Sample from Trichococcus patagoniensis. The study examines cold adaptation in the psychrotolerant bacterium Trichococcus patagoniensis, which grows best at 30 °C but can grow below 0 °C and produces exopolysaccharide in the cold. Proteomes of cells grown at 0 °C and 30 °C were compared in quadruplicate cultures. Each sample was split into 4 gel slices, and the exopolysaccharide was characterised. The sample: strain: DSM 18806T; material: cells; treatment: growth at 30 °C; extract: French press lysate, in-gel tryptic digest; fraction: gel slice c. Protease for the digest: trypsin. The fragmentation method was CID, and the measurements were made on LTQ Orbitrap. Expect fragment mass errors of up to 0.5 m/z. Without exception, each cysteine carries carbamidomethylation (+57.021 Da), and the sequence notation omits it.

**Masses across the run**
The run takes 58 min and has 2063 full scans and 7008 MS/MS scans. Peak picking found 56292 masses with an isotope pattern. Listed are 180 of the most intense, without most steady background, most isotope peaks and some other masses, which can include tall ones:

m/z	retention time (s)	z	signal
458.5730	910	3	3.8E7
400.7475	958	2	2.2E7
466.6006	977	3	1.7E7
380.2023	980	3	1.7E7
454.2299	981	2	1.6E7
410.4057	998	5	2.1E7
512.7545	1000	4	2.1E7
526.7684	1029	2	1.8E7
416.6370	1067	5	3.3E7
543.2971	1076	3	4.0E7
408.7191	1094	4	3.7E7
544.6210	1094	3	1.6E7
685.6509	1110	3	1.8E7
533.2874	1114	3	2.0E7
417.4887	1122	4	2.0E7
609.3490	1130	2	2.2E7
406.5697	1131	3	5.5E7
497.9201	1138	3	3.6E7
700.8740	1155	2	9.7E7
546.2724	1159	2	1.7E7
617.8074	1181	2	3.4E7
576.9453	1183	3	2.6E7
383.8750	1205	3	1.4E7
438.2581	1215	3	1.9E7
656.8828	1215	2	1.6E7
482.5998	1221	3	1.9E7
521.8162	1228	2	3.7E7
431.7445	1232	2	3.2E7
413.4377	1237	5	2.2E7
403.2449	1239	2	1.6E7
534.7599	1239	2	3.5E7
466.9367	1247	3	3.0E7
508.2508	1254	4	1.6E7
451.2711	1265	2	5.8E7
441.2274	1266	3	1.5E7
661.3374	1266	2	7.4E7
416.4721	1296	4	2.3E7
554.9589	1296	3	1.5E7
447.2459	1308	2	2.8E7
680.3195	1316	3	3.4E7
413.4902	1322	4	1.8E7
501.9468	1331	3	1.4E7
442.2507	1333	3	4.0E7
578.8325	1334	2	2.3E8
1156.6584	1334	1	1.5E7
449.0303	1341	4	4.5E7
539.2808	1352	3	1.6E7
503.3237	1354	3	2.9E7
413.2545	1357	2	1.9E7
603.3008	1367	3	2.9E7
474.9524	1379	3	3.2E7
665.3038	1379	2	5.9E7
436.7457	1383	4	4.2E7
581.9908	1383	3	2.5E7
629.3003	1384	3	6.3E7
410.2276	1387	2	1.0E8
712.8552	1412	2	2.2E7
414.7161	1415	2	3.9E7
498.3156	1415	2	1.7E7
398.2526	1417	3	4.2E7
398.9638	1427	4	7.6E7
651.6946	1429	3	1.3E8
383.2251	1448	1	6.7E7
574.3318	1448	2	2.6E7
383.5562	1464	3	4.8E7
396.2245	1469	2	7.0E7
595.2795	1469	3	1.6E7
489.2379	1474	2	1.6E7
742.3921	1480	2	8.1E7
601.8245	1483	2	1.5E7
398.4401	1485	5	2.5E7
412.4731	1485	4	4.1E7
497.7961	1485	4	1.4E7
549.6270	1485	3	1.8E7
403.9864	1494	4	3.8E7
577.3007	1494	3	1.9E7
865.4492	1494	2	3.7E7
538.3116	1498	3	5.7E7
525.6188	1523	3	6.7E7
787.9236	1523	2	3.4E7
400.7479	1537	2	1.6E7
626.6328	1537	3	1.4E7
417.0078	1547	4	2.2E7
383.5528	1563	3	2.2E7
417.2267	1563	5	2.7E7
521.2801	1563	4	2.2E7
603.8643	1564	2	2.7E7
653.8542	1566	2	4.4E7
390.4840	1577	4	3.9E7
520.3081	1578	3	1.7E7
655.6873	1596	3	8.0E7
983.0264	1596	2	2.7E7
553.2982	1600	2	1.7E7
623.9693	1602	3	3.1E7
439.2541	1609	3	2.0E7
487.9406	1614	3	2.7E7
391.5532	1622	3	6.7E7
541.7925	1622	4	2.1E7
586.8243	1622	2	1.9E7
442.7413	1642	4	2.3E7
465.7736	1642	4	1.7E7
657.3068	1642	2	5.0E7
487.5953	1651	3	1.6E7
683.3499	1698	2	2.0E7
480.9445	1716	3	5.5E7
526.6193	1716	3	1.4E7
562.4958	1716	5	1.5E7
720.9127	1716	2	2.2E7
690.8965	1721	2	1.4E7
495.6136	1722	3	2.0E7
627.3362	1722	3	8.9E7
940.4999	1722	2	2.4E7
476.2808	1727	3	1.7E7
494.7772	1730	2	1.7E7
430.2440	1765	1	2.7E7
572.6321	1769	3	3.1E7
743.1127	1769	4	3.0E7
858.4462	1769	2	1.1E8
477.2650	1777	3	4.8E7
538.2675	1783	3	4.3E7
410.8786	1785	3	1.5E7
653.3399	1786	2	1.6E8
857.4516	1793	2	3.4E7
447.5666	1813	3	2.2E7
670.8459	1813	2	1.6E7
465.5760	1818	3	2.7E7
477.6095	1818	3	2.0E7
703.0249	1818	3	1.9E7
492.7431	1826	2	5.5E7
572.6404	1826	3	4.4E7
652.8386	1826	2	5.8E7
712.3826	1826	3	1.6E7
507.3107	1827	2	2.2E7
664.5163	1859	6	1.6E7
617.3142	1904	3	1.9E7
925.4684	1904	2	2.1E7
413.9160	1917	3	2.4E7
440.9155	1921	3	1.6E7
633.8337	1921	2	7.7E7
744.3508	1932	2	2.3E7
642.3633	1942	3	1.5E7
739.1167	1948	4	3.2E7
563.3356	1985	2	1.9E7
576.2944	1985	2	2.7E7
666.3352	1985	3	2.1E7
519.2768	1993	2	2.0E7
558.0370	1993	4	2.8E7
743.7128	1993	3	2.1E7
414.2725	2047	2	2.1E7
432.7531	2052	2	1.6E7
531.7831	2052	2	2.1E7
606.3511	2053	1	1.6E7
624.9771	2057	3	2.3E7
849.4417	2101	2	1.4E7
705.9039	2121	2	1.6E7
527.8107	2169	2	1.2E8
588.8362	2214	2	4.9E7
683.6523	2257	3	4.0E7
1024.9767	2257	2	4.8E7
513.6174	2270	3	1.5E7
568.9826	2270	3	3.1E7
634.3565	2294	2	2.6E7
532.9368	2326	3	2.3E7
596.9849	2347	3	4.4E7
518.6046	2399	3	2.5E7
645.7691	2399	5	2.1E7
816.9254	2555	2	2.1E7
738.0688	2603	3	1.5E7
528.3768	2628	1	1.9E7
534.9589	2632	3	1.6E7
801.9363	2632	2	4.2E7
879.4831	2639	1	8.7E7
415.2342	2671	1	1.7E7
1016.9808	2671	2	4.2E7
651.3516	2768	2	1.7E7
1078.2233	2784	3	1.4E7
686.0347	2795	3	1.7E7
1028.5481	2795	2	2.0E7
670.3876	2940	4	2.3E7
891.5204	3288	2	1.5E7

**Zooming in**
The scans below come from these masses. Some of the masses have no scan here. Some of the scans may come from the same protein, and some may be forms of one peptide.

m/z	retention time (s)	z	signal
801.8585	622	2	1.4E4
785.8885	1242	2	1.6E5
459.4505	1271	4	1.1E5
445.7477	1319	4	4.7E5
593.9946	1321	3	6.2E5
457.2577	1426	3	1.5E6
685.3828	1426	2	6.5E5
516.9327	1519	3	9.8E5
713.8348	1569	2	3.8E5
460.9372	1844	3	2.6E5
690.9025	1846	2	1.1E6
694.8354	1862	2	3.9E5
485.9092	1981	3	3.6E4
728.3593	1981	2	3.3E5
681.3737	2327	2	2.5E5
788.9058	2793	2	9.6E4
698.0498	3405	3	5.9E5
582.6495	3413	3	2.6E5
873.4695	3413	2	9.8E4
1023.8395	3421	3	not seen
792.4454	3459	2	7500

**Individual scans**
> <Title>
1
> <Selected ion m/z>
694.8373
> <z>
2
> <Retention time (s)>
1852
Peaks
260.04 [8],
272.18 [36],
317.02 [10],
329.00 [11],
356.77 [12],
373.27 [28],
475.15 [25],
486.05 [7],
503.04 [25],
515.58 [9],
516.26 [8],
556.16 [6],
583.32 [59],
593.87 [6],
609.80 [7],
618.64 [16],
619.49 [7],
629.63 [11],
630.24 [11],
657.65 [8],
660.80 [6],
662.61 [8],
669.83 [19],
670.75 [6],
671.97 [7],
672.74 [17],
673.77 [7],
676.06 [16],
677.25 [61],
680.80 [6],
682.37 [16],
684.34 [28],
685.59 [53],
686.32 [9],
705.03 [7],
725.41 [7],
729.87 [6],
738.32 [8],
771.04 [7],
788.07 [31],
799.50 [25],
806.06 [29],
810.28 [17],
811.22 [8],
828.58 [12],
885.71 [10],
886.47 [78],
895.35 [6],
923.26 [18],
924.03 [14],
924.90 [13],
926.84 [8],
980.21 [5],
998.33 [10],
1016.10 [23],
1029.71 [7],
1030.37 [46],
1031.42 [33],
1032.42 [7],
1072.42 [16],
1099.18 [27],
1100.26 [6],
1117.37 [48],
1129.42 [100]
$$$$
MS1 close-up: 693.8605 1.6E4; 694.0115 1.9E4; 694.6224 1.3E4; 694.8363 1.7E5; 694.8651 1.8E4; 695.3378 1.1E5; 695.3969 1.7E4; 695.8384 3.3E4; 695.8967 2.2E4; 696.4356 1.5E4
Identified fragments:
y2 +PR: 272.18
y3 +T: 373.27
y5 +PL: 583.32
y6 +T: 684.34
y7 +D: 799.50
y8 +S: 886.47
y9 +W: 1072.42
y10 +G: 1129.42
b2 +MQ: 260.04
b3 +G: 317.02
b4 +W: 503.04
b6 +SD: 705.03
b7 +T: 806.06
b10 +PLT: 1117.37
b9-H2O: 998.33
a4: 475.15
precursor-H2O 2+: 685.59
Interpretation: MQGWSDTPLTPR, 99%

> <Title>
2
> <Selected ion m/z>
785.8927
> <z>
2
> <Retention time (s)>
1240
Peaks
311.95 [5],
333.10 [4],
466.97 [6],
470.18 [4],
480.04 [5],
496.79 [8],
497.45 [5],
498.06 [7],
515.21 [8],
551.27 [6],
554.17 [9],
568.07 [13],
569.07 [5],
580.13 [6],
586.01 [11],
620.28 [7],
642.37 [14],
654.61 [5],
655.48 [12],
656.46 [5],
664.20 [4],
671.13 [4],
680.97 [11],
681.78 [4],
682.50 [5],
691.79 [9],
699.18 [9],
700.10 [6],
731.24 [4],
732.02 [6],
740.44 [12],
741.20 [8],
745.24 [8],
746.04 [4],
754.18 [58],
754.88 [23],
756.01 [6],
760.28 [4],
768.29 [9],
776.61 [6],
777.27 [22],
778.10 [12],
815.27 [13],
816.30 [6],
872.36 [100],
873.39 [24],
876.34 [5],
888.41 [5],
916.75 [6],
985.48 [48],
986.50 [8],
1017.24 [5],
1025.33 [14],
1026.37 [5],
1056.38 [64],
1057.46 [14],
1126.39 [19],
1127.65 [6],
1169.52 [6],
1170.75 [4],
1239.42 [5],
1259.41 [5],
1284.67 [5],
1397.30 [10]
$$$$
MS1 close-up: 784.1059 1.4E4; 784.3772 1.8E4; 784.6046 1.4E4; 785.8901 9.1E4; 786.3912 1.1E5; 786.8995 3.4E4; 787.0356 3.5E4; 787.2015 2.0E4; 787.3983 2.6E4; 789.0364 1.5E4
Identified fragments:
y2 +HR: 311.95
y5 +GGQ: 554.17
y6 +T: 655.48
y7 +C: 815.27
y8 +G: 872.36
y9 +I: 985.48
y10 +A: 1056.38
y11 +I: 1169.52
y12 2+ +N: 642.37
y13 2+ +V: 691.79
b5: 515.21
b6 +A: 586.01
b7 +I: 699.18
b10 +GCT: 1017.24
b13 +GGQ: 1259.41
b5-NH3: 498.06
b6-H2O: 568.07
a9: 888.41
y6 M+1: 656.46
b7 M+1: 700.10
y7 M+1: 816.30
y8 M+1: 873.39
y9 M+1: 986.50
Interpretation: TSVNIAIGCTGGQHR, 99%

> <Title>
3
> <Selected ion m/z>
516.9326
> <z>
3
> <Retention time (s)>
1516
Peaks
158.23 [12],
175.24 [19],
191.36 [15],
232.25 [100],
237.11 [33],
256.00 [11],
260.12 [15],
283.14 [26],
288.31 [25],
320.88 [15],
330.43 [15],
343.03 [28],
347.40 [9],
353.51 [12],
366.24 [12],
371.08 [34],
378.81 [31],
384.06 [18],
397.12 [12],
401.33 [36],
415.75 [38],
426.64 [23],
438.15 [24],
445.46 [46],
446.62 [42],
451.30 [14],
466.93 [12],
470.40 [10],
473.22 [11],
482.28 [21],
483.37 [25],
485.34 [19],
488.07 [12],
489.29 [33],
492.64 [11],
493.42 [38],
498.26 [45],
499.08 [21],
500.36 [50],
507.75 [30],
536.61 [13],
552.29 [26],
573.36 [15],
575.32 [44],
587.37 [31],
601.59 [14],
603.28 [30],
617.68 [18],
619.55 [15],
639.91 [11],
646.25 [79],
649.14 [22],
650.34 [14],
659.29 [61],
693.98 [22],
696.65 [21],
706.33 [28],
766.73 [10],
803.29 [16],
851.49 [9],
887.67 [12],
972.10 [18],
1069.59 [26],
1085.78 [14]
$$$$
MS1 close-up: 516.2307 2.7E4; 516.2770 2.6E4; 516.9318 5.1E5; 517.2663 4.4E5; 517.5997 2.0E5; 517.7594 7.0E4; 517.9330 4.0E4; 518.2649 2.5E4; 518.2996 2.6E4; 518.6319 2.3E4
Identified fragments:
y1 +R: 175.24
y2 +G: 232.25
y3 +D: 347.40
y5 +EV: 575.32
y6 +A: 646.25
y7 2+ +F: 397.12
y9 +IY: 1069.59
y12 2+ +VDK: 706.33
b2 +HV: 237.11
b6 2+: 378.81
b8 2+ +FA: 488.07
b9 2+ +E: 552.29
b11 2+ +VD: 659.29
y1-NH3: 158.23
y5 2+ or b5-H2O 2+: 288.31
Interpretation: HVDKIYFAEVDGR, 99%

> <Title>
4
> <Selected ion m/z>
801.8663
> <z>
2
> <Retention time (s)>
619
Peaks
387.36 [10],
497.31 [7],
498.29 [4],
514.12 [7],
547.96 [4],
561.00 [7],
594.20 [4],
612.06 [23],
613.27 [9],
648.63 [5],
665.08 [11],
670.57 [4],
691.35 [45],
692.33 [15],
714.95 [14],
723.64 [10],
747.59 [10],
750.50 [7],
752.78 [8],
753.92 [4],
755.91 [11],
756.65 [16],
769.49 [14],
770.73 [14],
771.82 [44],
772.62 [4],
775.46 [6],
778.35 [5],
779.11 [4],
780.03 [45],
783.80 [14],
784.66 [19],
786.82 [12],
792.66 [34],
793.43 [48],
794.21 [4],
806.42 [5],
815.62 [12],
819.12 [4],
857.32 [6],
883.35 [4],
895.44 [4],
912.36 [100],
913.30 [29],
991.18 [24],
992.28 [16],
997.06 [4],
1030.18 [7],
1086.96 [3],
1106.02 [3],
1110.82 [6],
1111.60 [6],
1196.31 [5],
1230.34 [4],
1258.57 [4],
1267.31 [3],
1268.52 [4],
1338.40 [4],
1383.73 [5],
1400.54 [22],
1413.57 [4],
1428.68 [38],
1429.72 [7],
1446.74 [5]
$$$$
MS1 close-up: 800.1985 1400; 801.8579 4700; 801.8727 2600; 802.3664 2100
Identified fragments:
y7: 912.36
y9 2+ +AH: 561.00
b6: 691.35
y7-NH3: 895.44
precursor-H2O 2+: 792.66
b6 M+1: 692.33
y7 M+1: 913.30
Interpretation: DYFGAHTYERTDK, 80%

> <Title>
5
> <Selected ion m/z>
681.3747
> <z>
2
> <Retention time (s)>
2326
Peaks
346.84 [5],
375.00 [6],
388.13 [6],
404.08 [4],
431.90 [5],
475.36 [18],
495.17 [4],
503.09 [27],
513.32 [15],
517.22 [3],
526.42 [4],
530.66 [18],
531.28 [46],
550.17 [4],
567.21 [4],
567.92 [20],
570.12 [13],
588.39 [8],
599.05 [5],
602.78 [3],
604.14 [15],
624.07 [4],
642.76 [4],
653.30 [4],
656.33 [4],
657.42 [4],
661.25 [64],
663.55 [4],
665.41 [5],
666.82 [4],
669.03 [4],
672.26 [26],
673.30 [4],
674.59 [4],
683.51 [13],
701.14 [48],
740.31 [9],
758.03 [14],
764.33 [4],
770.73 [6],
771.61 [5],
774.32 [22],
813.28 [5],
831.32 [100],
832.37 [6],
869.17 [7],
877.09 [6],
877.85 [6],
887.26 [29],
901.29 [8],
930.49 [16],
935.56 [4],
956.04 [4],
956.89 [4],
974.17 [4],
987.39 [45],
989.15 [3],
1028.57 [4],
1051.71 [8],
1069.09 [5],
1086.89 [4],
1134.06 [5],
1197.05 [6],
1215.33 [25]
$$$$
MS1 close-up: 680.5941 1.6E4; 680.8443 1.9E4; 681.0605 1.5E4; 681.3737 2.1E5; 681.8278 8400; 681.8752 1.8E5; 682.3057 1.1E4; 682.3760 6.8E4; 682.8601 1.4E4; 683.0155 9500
Identified fragments:
y3 +IQK: 388.13
y4 +S: 475.36
y5 +E: 604.14
y6 +G: 661.25
y7 +I: 774.32
y8 +G: 831.32
y9 +V: 930.49
y10 +G: 987.39
y11 2+ +F: 567.92
b4: 375.00
b6 +GV: 531.28
b7 +G: 588.39
b8 +I: 701.14
b10 +GE: 887.26
b13 +SIQ: 1215.33
y8-H2O: 813.28
b6-H2O: 513.32
b7-H2O: 570.12
b9-H2O: 740.31
a5: 404.08
a6: 503.09
precursor-H2O 2+: 672.26
y8 M+1: 832.37
Interpretation: GGLFGVGIGESIQK, 99%

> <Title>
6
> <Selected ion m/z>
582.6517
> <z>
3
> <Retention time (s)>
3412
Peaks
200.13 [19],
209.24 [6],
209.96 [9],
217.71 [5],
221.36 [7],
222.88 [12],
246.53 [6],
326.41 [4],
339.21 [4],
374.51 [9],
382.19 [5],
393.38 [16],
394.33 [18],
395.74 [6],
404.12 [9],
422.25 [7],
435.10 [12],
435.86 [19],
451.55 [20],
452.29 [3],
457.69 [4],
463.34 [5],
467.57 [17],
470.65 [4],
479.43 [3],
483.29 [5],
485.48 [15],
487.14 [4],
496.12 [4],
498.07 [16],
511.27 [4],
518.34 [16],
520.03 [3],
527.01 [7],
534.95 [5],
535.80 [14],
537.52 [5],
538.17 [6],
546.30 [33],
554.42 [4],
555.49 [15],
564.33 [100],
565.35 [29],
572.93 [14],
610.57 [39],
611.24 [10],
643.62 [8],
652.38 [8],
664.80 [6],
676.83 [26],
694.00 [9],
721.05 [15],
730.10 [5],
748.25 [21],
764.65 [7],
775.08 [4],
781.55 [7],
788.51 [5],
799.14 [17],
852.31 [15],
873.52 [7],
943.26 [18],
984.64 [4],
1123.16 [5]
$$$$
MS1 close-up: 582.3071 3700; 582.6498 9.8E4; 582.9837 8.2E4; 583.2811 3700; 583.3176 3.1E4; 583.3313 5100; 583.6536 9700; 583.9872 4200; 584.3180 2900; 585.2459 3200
Identified fragments:
y5: 546.30
y7 +LE: 788.51
y8 2+ +I: 451.55
b7: 748.25
b12 2+: 664.80
y2-H2O: 200.13
Interpretation: DAYDLVAPILEQISAK, 90%

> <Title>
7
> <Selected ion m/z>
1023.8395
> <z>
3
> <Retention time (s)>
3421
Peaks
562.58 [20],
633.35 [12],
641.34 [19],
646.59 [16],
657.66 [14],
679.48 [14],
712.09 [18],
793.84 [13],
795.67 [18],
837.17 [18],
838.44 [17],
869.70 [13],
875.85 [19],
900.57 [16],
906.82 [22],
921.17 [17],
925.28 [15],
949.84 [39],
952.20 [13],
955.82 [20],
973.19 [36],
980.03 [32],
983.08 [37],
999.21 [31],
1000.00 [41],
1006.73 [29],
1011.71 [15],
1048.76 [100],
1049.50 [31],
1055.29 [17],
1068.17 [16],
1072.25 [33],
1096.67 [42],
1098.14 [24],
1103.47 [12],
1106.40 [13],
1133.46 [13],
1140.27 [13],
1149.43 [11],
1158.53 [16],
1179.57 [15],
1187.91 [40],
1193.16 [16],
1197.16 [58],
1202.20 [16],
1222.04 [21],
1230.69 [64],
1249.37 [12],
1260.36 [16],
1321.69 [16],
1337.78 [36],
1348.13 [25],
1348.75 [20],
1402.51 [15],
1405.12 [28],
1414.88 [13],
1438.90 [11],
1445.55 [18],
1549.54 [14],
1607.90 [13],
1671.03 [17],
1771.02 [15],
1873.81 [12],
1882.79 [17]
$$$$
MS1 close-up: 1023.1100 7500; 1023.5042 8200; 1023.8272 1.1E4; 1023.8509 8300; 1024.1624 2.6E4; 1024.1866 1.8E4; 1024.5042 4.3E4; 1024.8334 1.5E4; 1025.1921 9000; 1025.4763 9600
Identified fragments:
y8: 973.19
y9 +V: 1072.25
y16 2+: 925.28
y21 2+: 1197.16
b17 2+: 949.84
b18 2+ +V: 999.21
b19 2+ +V: 1048.76
b20 2+ +N: 1106.40
b21 2+ +S: 1149.43
b22 2+ +Y: 1230.69
b24 2+ +YA: 1348.13
b25 2+ +L: 1405.12
b22-H2O 2+: 1222.04
y12-NH3 or b13-H2O: 1445.55
Interpretation: ITSFIDPFADIQDSGYQVVNSYYALSR, 90%

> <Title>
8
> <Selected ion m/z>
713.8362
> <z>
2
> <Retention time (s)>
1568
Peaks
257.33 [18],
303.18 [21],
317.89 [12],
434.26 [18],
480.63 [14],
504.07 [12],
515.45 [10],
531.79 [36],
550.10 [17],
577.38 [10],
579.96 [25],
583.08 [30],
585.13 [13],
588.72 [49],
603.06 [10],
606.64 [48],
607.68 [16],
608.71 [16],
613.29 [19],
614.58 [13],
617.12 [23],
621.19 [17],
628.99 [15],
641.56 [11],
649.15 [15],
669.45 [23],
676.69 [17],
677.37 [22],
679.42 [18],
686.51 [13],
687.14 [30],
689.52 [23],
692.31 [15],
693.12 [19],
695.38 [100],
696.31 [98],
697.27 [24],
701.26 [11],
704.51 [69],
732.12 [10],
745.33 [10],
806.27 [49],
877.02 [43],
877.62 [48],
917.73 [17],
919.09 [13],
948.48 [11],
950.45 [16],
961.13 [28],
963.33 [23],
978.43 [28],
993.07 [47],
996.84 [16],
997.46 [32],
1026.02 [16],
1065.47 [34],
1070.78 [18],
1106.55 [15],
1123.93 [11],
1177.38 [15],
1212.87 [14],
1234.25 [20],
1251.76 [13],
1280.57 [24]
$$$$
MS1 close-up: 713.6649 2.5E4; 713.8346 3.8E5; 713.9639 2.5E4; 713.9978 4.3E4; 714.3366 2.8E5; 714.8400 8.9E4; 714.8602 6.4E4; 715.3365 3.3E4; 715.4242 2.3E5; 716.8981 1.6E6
Identified fragments:
y2 +QR: 303.18
y3 +M: 434.26
y5 +NE: 677.37
y6 +E: 806.27
y7 +A: 877.62
y8 +T: 978.43
y9 +S: 1065.47
y10 2+ +F: 606.64
b5: 550.10
b6 +A: 621.19
b10-H2O: 1106.55
precursor-H2O 2+: 704.51
Interpretation: ITFSTAENEMQR, 99%

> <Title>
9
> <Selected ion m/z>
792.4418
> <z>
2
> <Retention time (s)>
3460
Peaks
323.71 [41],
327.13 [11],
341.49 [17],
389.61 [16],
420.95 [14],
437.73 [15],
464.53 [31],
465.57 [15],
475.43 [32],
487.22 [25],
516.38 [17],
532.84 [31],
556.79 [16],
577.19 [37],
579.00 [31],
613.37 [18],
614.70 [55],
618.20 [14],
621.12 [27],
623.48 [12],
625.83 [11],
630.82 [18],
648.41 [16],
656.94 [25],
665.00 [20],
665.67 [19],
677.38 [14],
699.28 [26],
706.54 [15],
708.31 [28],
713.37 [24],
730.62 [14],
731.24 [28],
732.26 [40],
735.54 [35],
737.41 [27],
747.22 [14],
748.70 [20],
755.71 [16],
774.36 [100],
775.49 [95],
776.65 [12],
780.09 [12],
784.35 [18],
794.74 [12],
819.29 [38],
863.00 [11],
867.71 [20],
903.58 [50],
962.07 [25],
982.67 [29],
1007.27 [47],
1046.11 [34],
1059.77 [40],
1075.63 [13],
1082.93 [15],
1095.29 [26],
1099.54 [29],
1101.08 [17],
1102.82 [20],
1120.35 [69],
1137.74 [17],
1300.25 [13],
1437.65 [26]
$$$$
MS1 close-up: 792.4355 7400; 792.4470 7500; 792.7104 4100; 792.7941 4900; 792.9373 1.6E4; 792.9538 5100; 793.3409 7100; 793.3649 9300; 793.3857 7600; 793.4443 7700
Identified fragments:
y5: 577.19
y9: 1095.29
b6: 731.24
b8 +YI: 1007.27
b9 +I: 1120.35
b12 +PGY: 1437.65
b6-H2O: 713.37
Interpretation: FIDLLEYIIPGYK, 45%

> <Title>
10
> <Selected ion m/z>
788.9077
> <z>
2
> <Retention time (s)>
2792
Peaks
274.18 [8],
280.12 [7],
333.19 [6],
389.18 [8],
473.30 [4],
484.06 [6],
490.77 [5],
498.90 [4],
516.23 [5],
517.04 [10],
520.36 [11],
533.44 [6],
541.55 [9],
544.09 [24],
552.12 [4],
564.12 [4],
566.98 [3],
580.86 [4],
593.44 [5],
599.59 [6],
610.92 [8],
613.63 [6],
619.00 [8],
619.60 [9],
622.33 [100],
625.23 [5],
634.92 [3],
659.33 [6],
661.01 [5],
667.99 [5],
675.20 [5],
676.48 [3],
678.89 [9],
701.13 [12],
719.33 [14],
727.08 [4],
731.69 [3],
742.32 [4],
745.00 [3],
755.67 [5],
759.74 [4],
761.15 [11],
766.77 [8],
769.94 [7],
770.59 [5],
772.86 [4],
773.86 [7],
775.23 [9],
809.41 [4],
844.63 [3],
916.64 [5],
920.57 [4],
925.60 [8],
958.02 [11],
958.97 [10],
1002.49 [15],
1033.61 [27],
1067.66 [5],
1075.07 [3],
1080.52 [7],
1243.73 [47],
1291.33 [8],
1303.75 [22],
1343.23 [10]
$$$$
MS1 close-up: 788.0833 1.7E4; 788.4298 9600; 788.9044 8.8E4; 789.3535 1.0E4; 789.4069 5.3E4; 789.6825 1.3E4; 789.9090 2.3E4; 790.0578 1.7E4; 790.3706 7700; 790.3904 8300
Identified fragments:
y2 +VR: 274.18
y3 +D: 389.18
y4 +M: 520.36
y5 +V: 619.60
y9: 1033.61
y11 +PI: 1243.73
y11 2+: 622.33
y12 2+ +L: 678.89
b6: 659.33
b12: 1303.75
Interpretation: YGLPIDADIVMDVR, 99%

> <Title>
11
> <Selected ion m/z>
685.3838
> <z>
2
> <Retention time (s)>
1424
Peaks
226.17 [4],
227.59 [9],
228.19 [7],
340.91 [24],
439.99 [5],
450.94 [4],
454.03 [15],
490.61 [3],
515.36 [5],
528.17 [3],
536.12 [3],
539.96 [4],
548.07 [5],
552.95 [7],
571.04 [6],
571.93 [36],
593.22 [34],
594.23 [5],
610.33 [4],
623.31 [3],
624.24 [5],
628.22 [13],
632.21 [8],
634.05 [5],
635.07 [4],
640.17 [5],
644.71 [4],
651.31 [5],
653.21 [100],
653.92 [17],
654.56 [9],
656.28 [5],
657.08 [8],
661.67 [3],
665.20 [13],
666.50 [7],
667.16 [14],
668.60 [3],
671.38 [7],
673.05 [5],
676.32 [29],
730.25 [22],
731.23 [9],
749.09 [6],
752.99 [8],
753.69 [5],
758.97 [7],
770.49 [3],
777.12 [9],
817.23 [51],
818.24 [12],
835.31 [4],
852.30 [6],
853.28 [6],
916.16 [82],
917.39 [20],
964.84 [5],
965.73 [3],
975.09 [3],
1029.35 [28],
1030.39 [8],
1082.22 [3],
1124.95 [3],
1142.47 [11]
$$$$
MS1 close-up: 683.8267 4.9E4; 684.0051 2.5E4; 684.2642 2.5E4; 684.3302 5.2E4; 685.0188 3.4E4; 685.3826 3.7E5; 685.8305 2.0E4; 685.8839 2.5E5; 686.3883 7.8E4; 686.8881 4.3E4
Identified fragments:
y5: 593.22
y6 +H: 730.25
y7 +S: 817.23
y8 +V: 916.16
y9 +I: 1029.35
y10 +L: 1142.47
y10 2+: 571.93
y11 2+ +I: 628.22
b3 +NIL: 340.91
b4 +I: 454.03
b6 +VS: 640.17
b7 +H: 777.12
b6-NH3: 623.31
precursor-H2O 2+: 676.32
y5 M+1: 594.23
y6 M+1: 731.23
y7 M+1: 818.24
y9 M+1: 1030.39
Interpretation: NILIVSHGM(ox)TIR, 99%

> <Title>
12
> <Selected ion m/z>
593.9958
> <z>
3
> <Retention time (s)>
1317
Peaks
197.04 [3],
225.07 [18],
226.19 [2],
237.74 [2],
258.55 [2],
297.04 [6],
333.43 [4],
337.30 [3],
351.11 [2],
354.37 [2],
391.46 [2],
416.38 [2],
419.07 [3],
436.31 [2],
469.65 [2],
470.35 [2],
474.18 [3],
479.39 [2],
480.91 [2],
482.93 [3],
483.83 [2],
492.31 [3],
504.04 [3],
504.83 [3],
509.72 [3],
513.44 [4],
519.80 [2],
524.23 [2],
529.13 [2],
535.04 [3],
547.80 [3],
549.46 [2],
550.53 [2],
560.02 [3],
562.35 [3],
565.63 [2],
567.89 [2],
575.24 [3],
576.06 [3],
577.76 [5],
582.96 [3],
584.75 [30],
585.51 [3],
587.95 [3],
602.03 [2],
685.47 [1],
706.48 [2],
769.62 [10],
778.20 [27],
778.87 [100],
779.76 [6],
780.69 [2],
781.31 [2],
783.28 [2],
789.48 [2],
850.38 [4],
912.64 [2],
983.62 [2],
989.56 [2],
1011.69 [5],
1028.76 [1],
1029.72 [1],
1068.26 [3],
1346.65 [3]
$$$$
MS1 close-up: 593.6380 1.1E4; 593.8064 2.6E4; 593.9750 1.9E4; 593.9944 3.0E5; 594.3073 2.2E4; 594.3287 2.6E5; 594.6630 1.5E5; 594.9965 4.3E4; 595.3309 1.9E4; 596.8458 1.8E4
Identified fragments:
y15 2+: 778.87
b2 +SH: 225.07
y10-H2O: 1011.69
y15-H2O 2+: 769.62
b11-H2O 2+: 524.23
b14-H2O: 1346.65
a2: 197.04
Interpretation: SHPLTQSGGTVLEGIRK, 85%

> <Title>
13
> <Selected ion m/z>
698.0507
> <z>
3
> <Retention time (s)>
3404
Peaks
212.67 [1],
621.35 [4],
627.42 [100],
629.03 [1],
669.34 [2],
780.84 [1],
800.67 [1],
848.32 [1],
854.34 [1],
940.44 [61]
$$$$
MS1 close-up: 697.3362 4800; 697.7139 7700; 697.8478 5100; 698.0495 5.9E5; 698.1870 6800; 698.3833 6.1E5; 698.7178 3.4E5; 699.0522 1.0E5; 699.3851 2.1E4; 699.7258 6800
Identified fragments:
y16 2+: 940.44
y16 3+: 627.42
y16-H2O 3+: 621.35
Interpretation: LVPTYTIEEFVASLEKPR, 60%

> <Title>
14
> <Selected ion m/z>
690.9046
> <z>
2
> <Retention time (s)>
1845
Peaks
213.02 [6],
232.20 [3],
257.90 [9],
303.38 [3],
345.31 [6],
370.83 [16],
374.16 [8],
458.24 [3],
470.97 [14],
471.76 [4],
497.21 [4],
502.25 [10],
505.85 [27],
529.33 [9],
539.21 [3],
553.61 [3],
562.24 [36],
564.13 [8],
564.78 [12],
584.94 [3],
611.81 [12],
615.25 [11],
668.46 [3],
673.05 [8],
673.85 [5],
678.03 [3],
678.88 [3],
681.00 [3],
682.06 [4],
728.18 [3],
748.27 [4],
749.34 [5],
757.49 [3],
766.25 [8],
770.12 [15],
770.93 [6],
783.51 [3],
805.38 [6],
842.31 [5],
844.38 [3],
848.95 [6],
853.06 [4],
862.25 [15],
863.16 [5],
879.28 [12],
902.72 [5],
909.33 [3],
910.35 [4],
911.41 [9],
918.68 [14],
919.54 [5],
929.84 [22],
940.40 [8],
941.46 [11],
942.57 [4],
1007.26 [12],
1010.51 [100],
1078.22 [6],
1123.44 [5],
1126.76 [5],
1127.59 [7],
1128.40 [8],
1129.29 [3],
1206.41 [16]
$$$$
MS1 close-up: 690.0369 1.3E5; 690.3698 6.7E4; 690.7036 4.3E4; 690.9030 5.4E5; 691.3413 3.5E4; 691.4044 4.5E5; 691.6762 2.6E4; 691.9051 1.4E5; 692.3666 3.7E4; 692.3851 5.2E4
Identified fragments:
y3 +AQR: 374.16
y4 +Q: 502.25
y5 +I: 615.25
y6 +I: 728.18
y7 +N: 842.31
y9 +PA: 1010.51
y9 2+: 505.85
y10 +L: 1123.44
y10 2+: 562.24
y11 2+ +V: 611.81
b3 +SAV: 257.90
b4 +L: 370.83
b6 +PA: 539.21
b8 +NI: 766.25
b9 +I: 879.28
b10 +Q: 1007.26
b12 +AQ: 1206.41
b8-H2O: 748.27
b8-NH3: 749.34
b9-NH3: 862.25
b9-NH3 M+1: 863.16
Interpretation: SAVLPANIIQAQR, 99%

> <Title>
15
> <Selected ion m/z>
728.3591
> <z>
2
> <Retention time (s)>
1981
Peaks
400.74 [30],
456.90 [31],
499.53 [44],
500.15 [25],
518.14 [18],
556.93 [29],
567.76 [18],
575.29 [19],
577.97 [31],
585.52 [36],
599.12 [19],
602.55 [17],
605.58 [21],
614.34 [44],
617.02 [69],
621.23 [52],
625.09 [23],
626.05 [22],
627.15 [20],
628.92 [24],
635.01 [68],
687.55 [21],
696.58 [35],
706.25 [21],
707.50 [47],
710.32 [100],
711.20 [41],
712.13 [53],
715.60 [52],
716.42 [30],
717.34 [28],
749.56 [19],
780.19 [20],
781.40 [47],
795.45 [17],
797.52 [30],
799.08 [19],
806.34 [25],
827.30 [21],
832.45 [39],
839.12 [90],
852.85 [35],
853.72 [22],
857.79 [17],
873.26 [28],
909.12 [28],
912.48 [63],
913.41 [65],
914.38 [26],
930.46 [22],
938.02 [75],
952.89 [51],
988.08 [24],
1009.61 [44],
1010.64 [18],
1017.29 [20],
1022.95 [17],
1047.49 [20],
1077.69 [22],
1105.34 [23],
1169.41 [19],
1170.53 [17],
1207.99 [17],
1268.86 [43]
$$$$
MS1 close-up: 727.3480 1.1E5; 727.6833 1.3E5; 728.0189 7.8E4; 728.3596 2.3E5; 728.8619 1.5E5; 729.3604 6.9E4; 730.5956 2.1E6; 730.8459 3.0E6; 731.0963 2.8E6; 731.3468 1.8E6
Identified fragments:
y7: 839.12
y8 +V: 938.02
y11 2+ +FAA: 614.34
b5: 518.14
b6 +V: 617.02
b5-H2O: 500.15
b6-H2O: 599.12
Interpretation: EVFAAVDNFTNTK, 90%

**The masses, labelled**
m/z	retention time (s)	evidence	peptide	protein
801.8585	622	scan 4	DYFGAHTYERTDK (uncertain)	6-phosphogluconate dehydrogenase, decarboxylating (A0A2T5ILF1), if the peptide is right
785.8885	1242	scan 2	TSVNIAIGCTGGQHR	UPF0042 nucleotide-binding protein (A0A2T5IME8)
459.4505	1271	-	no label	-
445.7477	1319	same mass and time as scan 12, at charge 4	SHPLTQSGGTVLEGIRK	UPF0042 nucleotide-binding protein (A0A2T5IME8)
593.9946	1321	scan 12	SHPLTQSGGTVLEGIRK	UPF0042 nucleotide-binding protein (A0A2T5IME8)
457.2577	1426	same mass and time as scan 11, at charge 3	NILIVSHGM(ox)TIR	Putative phosphoglycerate mutase (A0A2T5IN77)
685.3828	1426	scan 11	NILIVSHGM(ox)TIR	Putative phosphoglycerate mutase (A0A2T5IN77)
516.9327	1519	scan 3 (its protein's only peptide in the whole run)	HVDKIYFAEVDGR	Pseudouridine synthase (A0A2T5IKM2) (rests on one peptide)
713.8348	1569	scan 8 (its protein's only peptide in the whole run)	ITFSTAENEMQR	cmk (rests on one peptide)
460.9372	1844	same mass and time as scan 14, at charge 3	SAVLPANIIQAQR	6-phosphogluconate dehydrogenase, decarboxylating (A0A2T5ILF1)
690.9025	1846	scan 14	SAVLPANIIQAQR	6-phosphogluconate dehydrogenase, decarboxylating (A0A2T5ILF1)
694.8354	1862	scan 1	MQGWSDTPLTPR	Putative phosphoglycerate mutase (A0A2T5IN77)
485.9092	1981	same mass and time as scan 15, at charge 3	EVFAAVDNFTNTK	Exopolysaccharide biosynthesis polyprenyl glycosylphosphotransferase (A0A2T5IMJ7)
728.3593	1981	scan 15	EVFAAVDNFTNTK	Exopolysaccharide biosynthesis polyprenyl glycosylphosphotransferase (A0A2T5IMJ7)
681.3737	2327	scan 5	GGLFGVGIGESIQK	Probable peptidoglycan glycosyltransferase FtsW (A0A2T5IRD8)
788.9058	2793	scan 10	YGLPIDADIVMDVR	UPF0042 nucleotide-binding protein (A0A2T5IME8)
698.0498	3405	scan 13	LVPTYTIEEFVASLEKPR (uncertain)	6-phosphogluconate dehydrogenase, decarboxylating (A0A2T5ILF1), if the peptide is right
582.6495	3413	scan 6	DAYDLVAPILEQISAK	6-phosphogluconate dehydrogenase, decarboxylating (A0A2T5ILF1)
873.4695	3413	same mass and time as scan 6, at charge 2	DAYDLVAPILEQISAK	6-phosphogluconate dehydrogenase, decarboxylating (A0A2T5ILF1)
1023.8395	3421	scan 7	ITSFIDPFADIQDSGYQVVNSYYALSR	Probable peptidoglycan glycosyltransferase FtsW (A0A2T5IRD8)
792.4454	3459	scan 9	FIDLLEYIIPGYK (only a guess)	UPF0042 nucleotide-binding protein (A0A2T5IME8), if the peptide is right

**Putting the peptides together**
- Scans 1 and 11: 2 peptides of Putative phosphoglycerate mutase (C8U37_105174, A0A2T5IN77). These scans cover residues 23-34 and 169-180 of its 250 residues.
- Scans 2, 10 and 12: 3 peptides of UPF0042 nucleotide-binding protein (C8U37_106123, A0A2T5IME8). These scans cover residues 109-125, 178-191 and 246-260 of its 296 residues. Scan 9 may belong here too.
- Scans 5 and 7: 2 peptides of Probable peptidoglycan glycosyltransferase FtsW (C8U37_101228, A0A2T5IRD8). These scans cover residues 231-271 of its 389 residues.
- Scans 6 and 14: 2 peptides of 6-phosphogluconate dehydrogenase, decarboxylating (C8U37_10721, A0A2T5ILF1). These scans cover residues 147-162 and 436-448 of its 478 residues. Scans 4 and 13 may belong here too.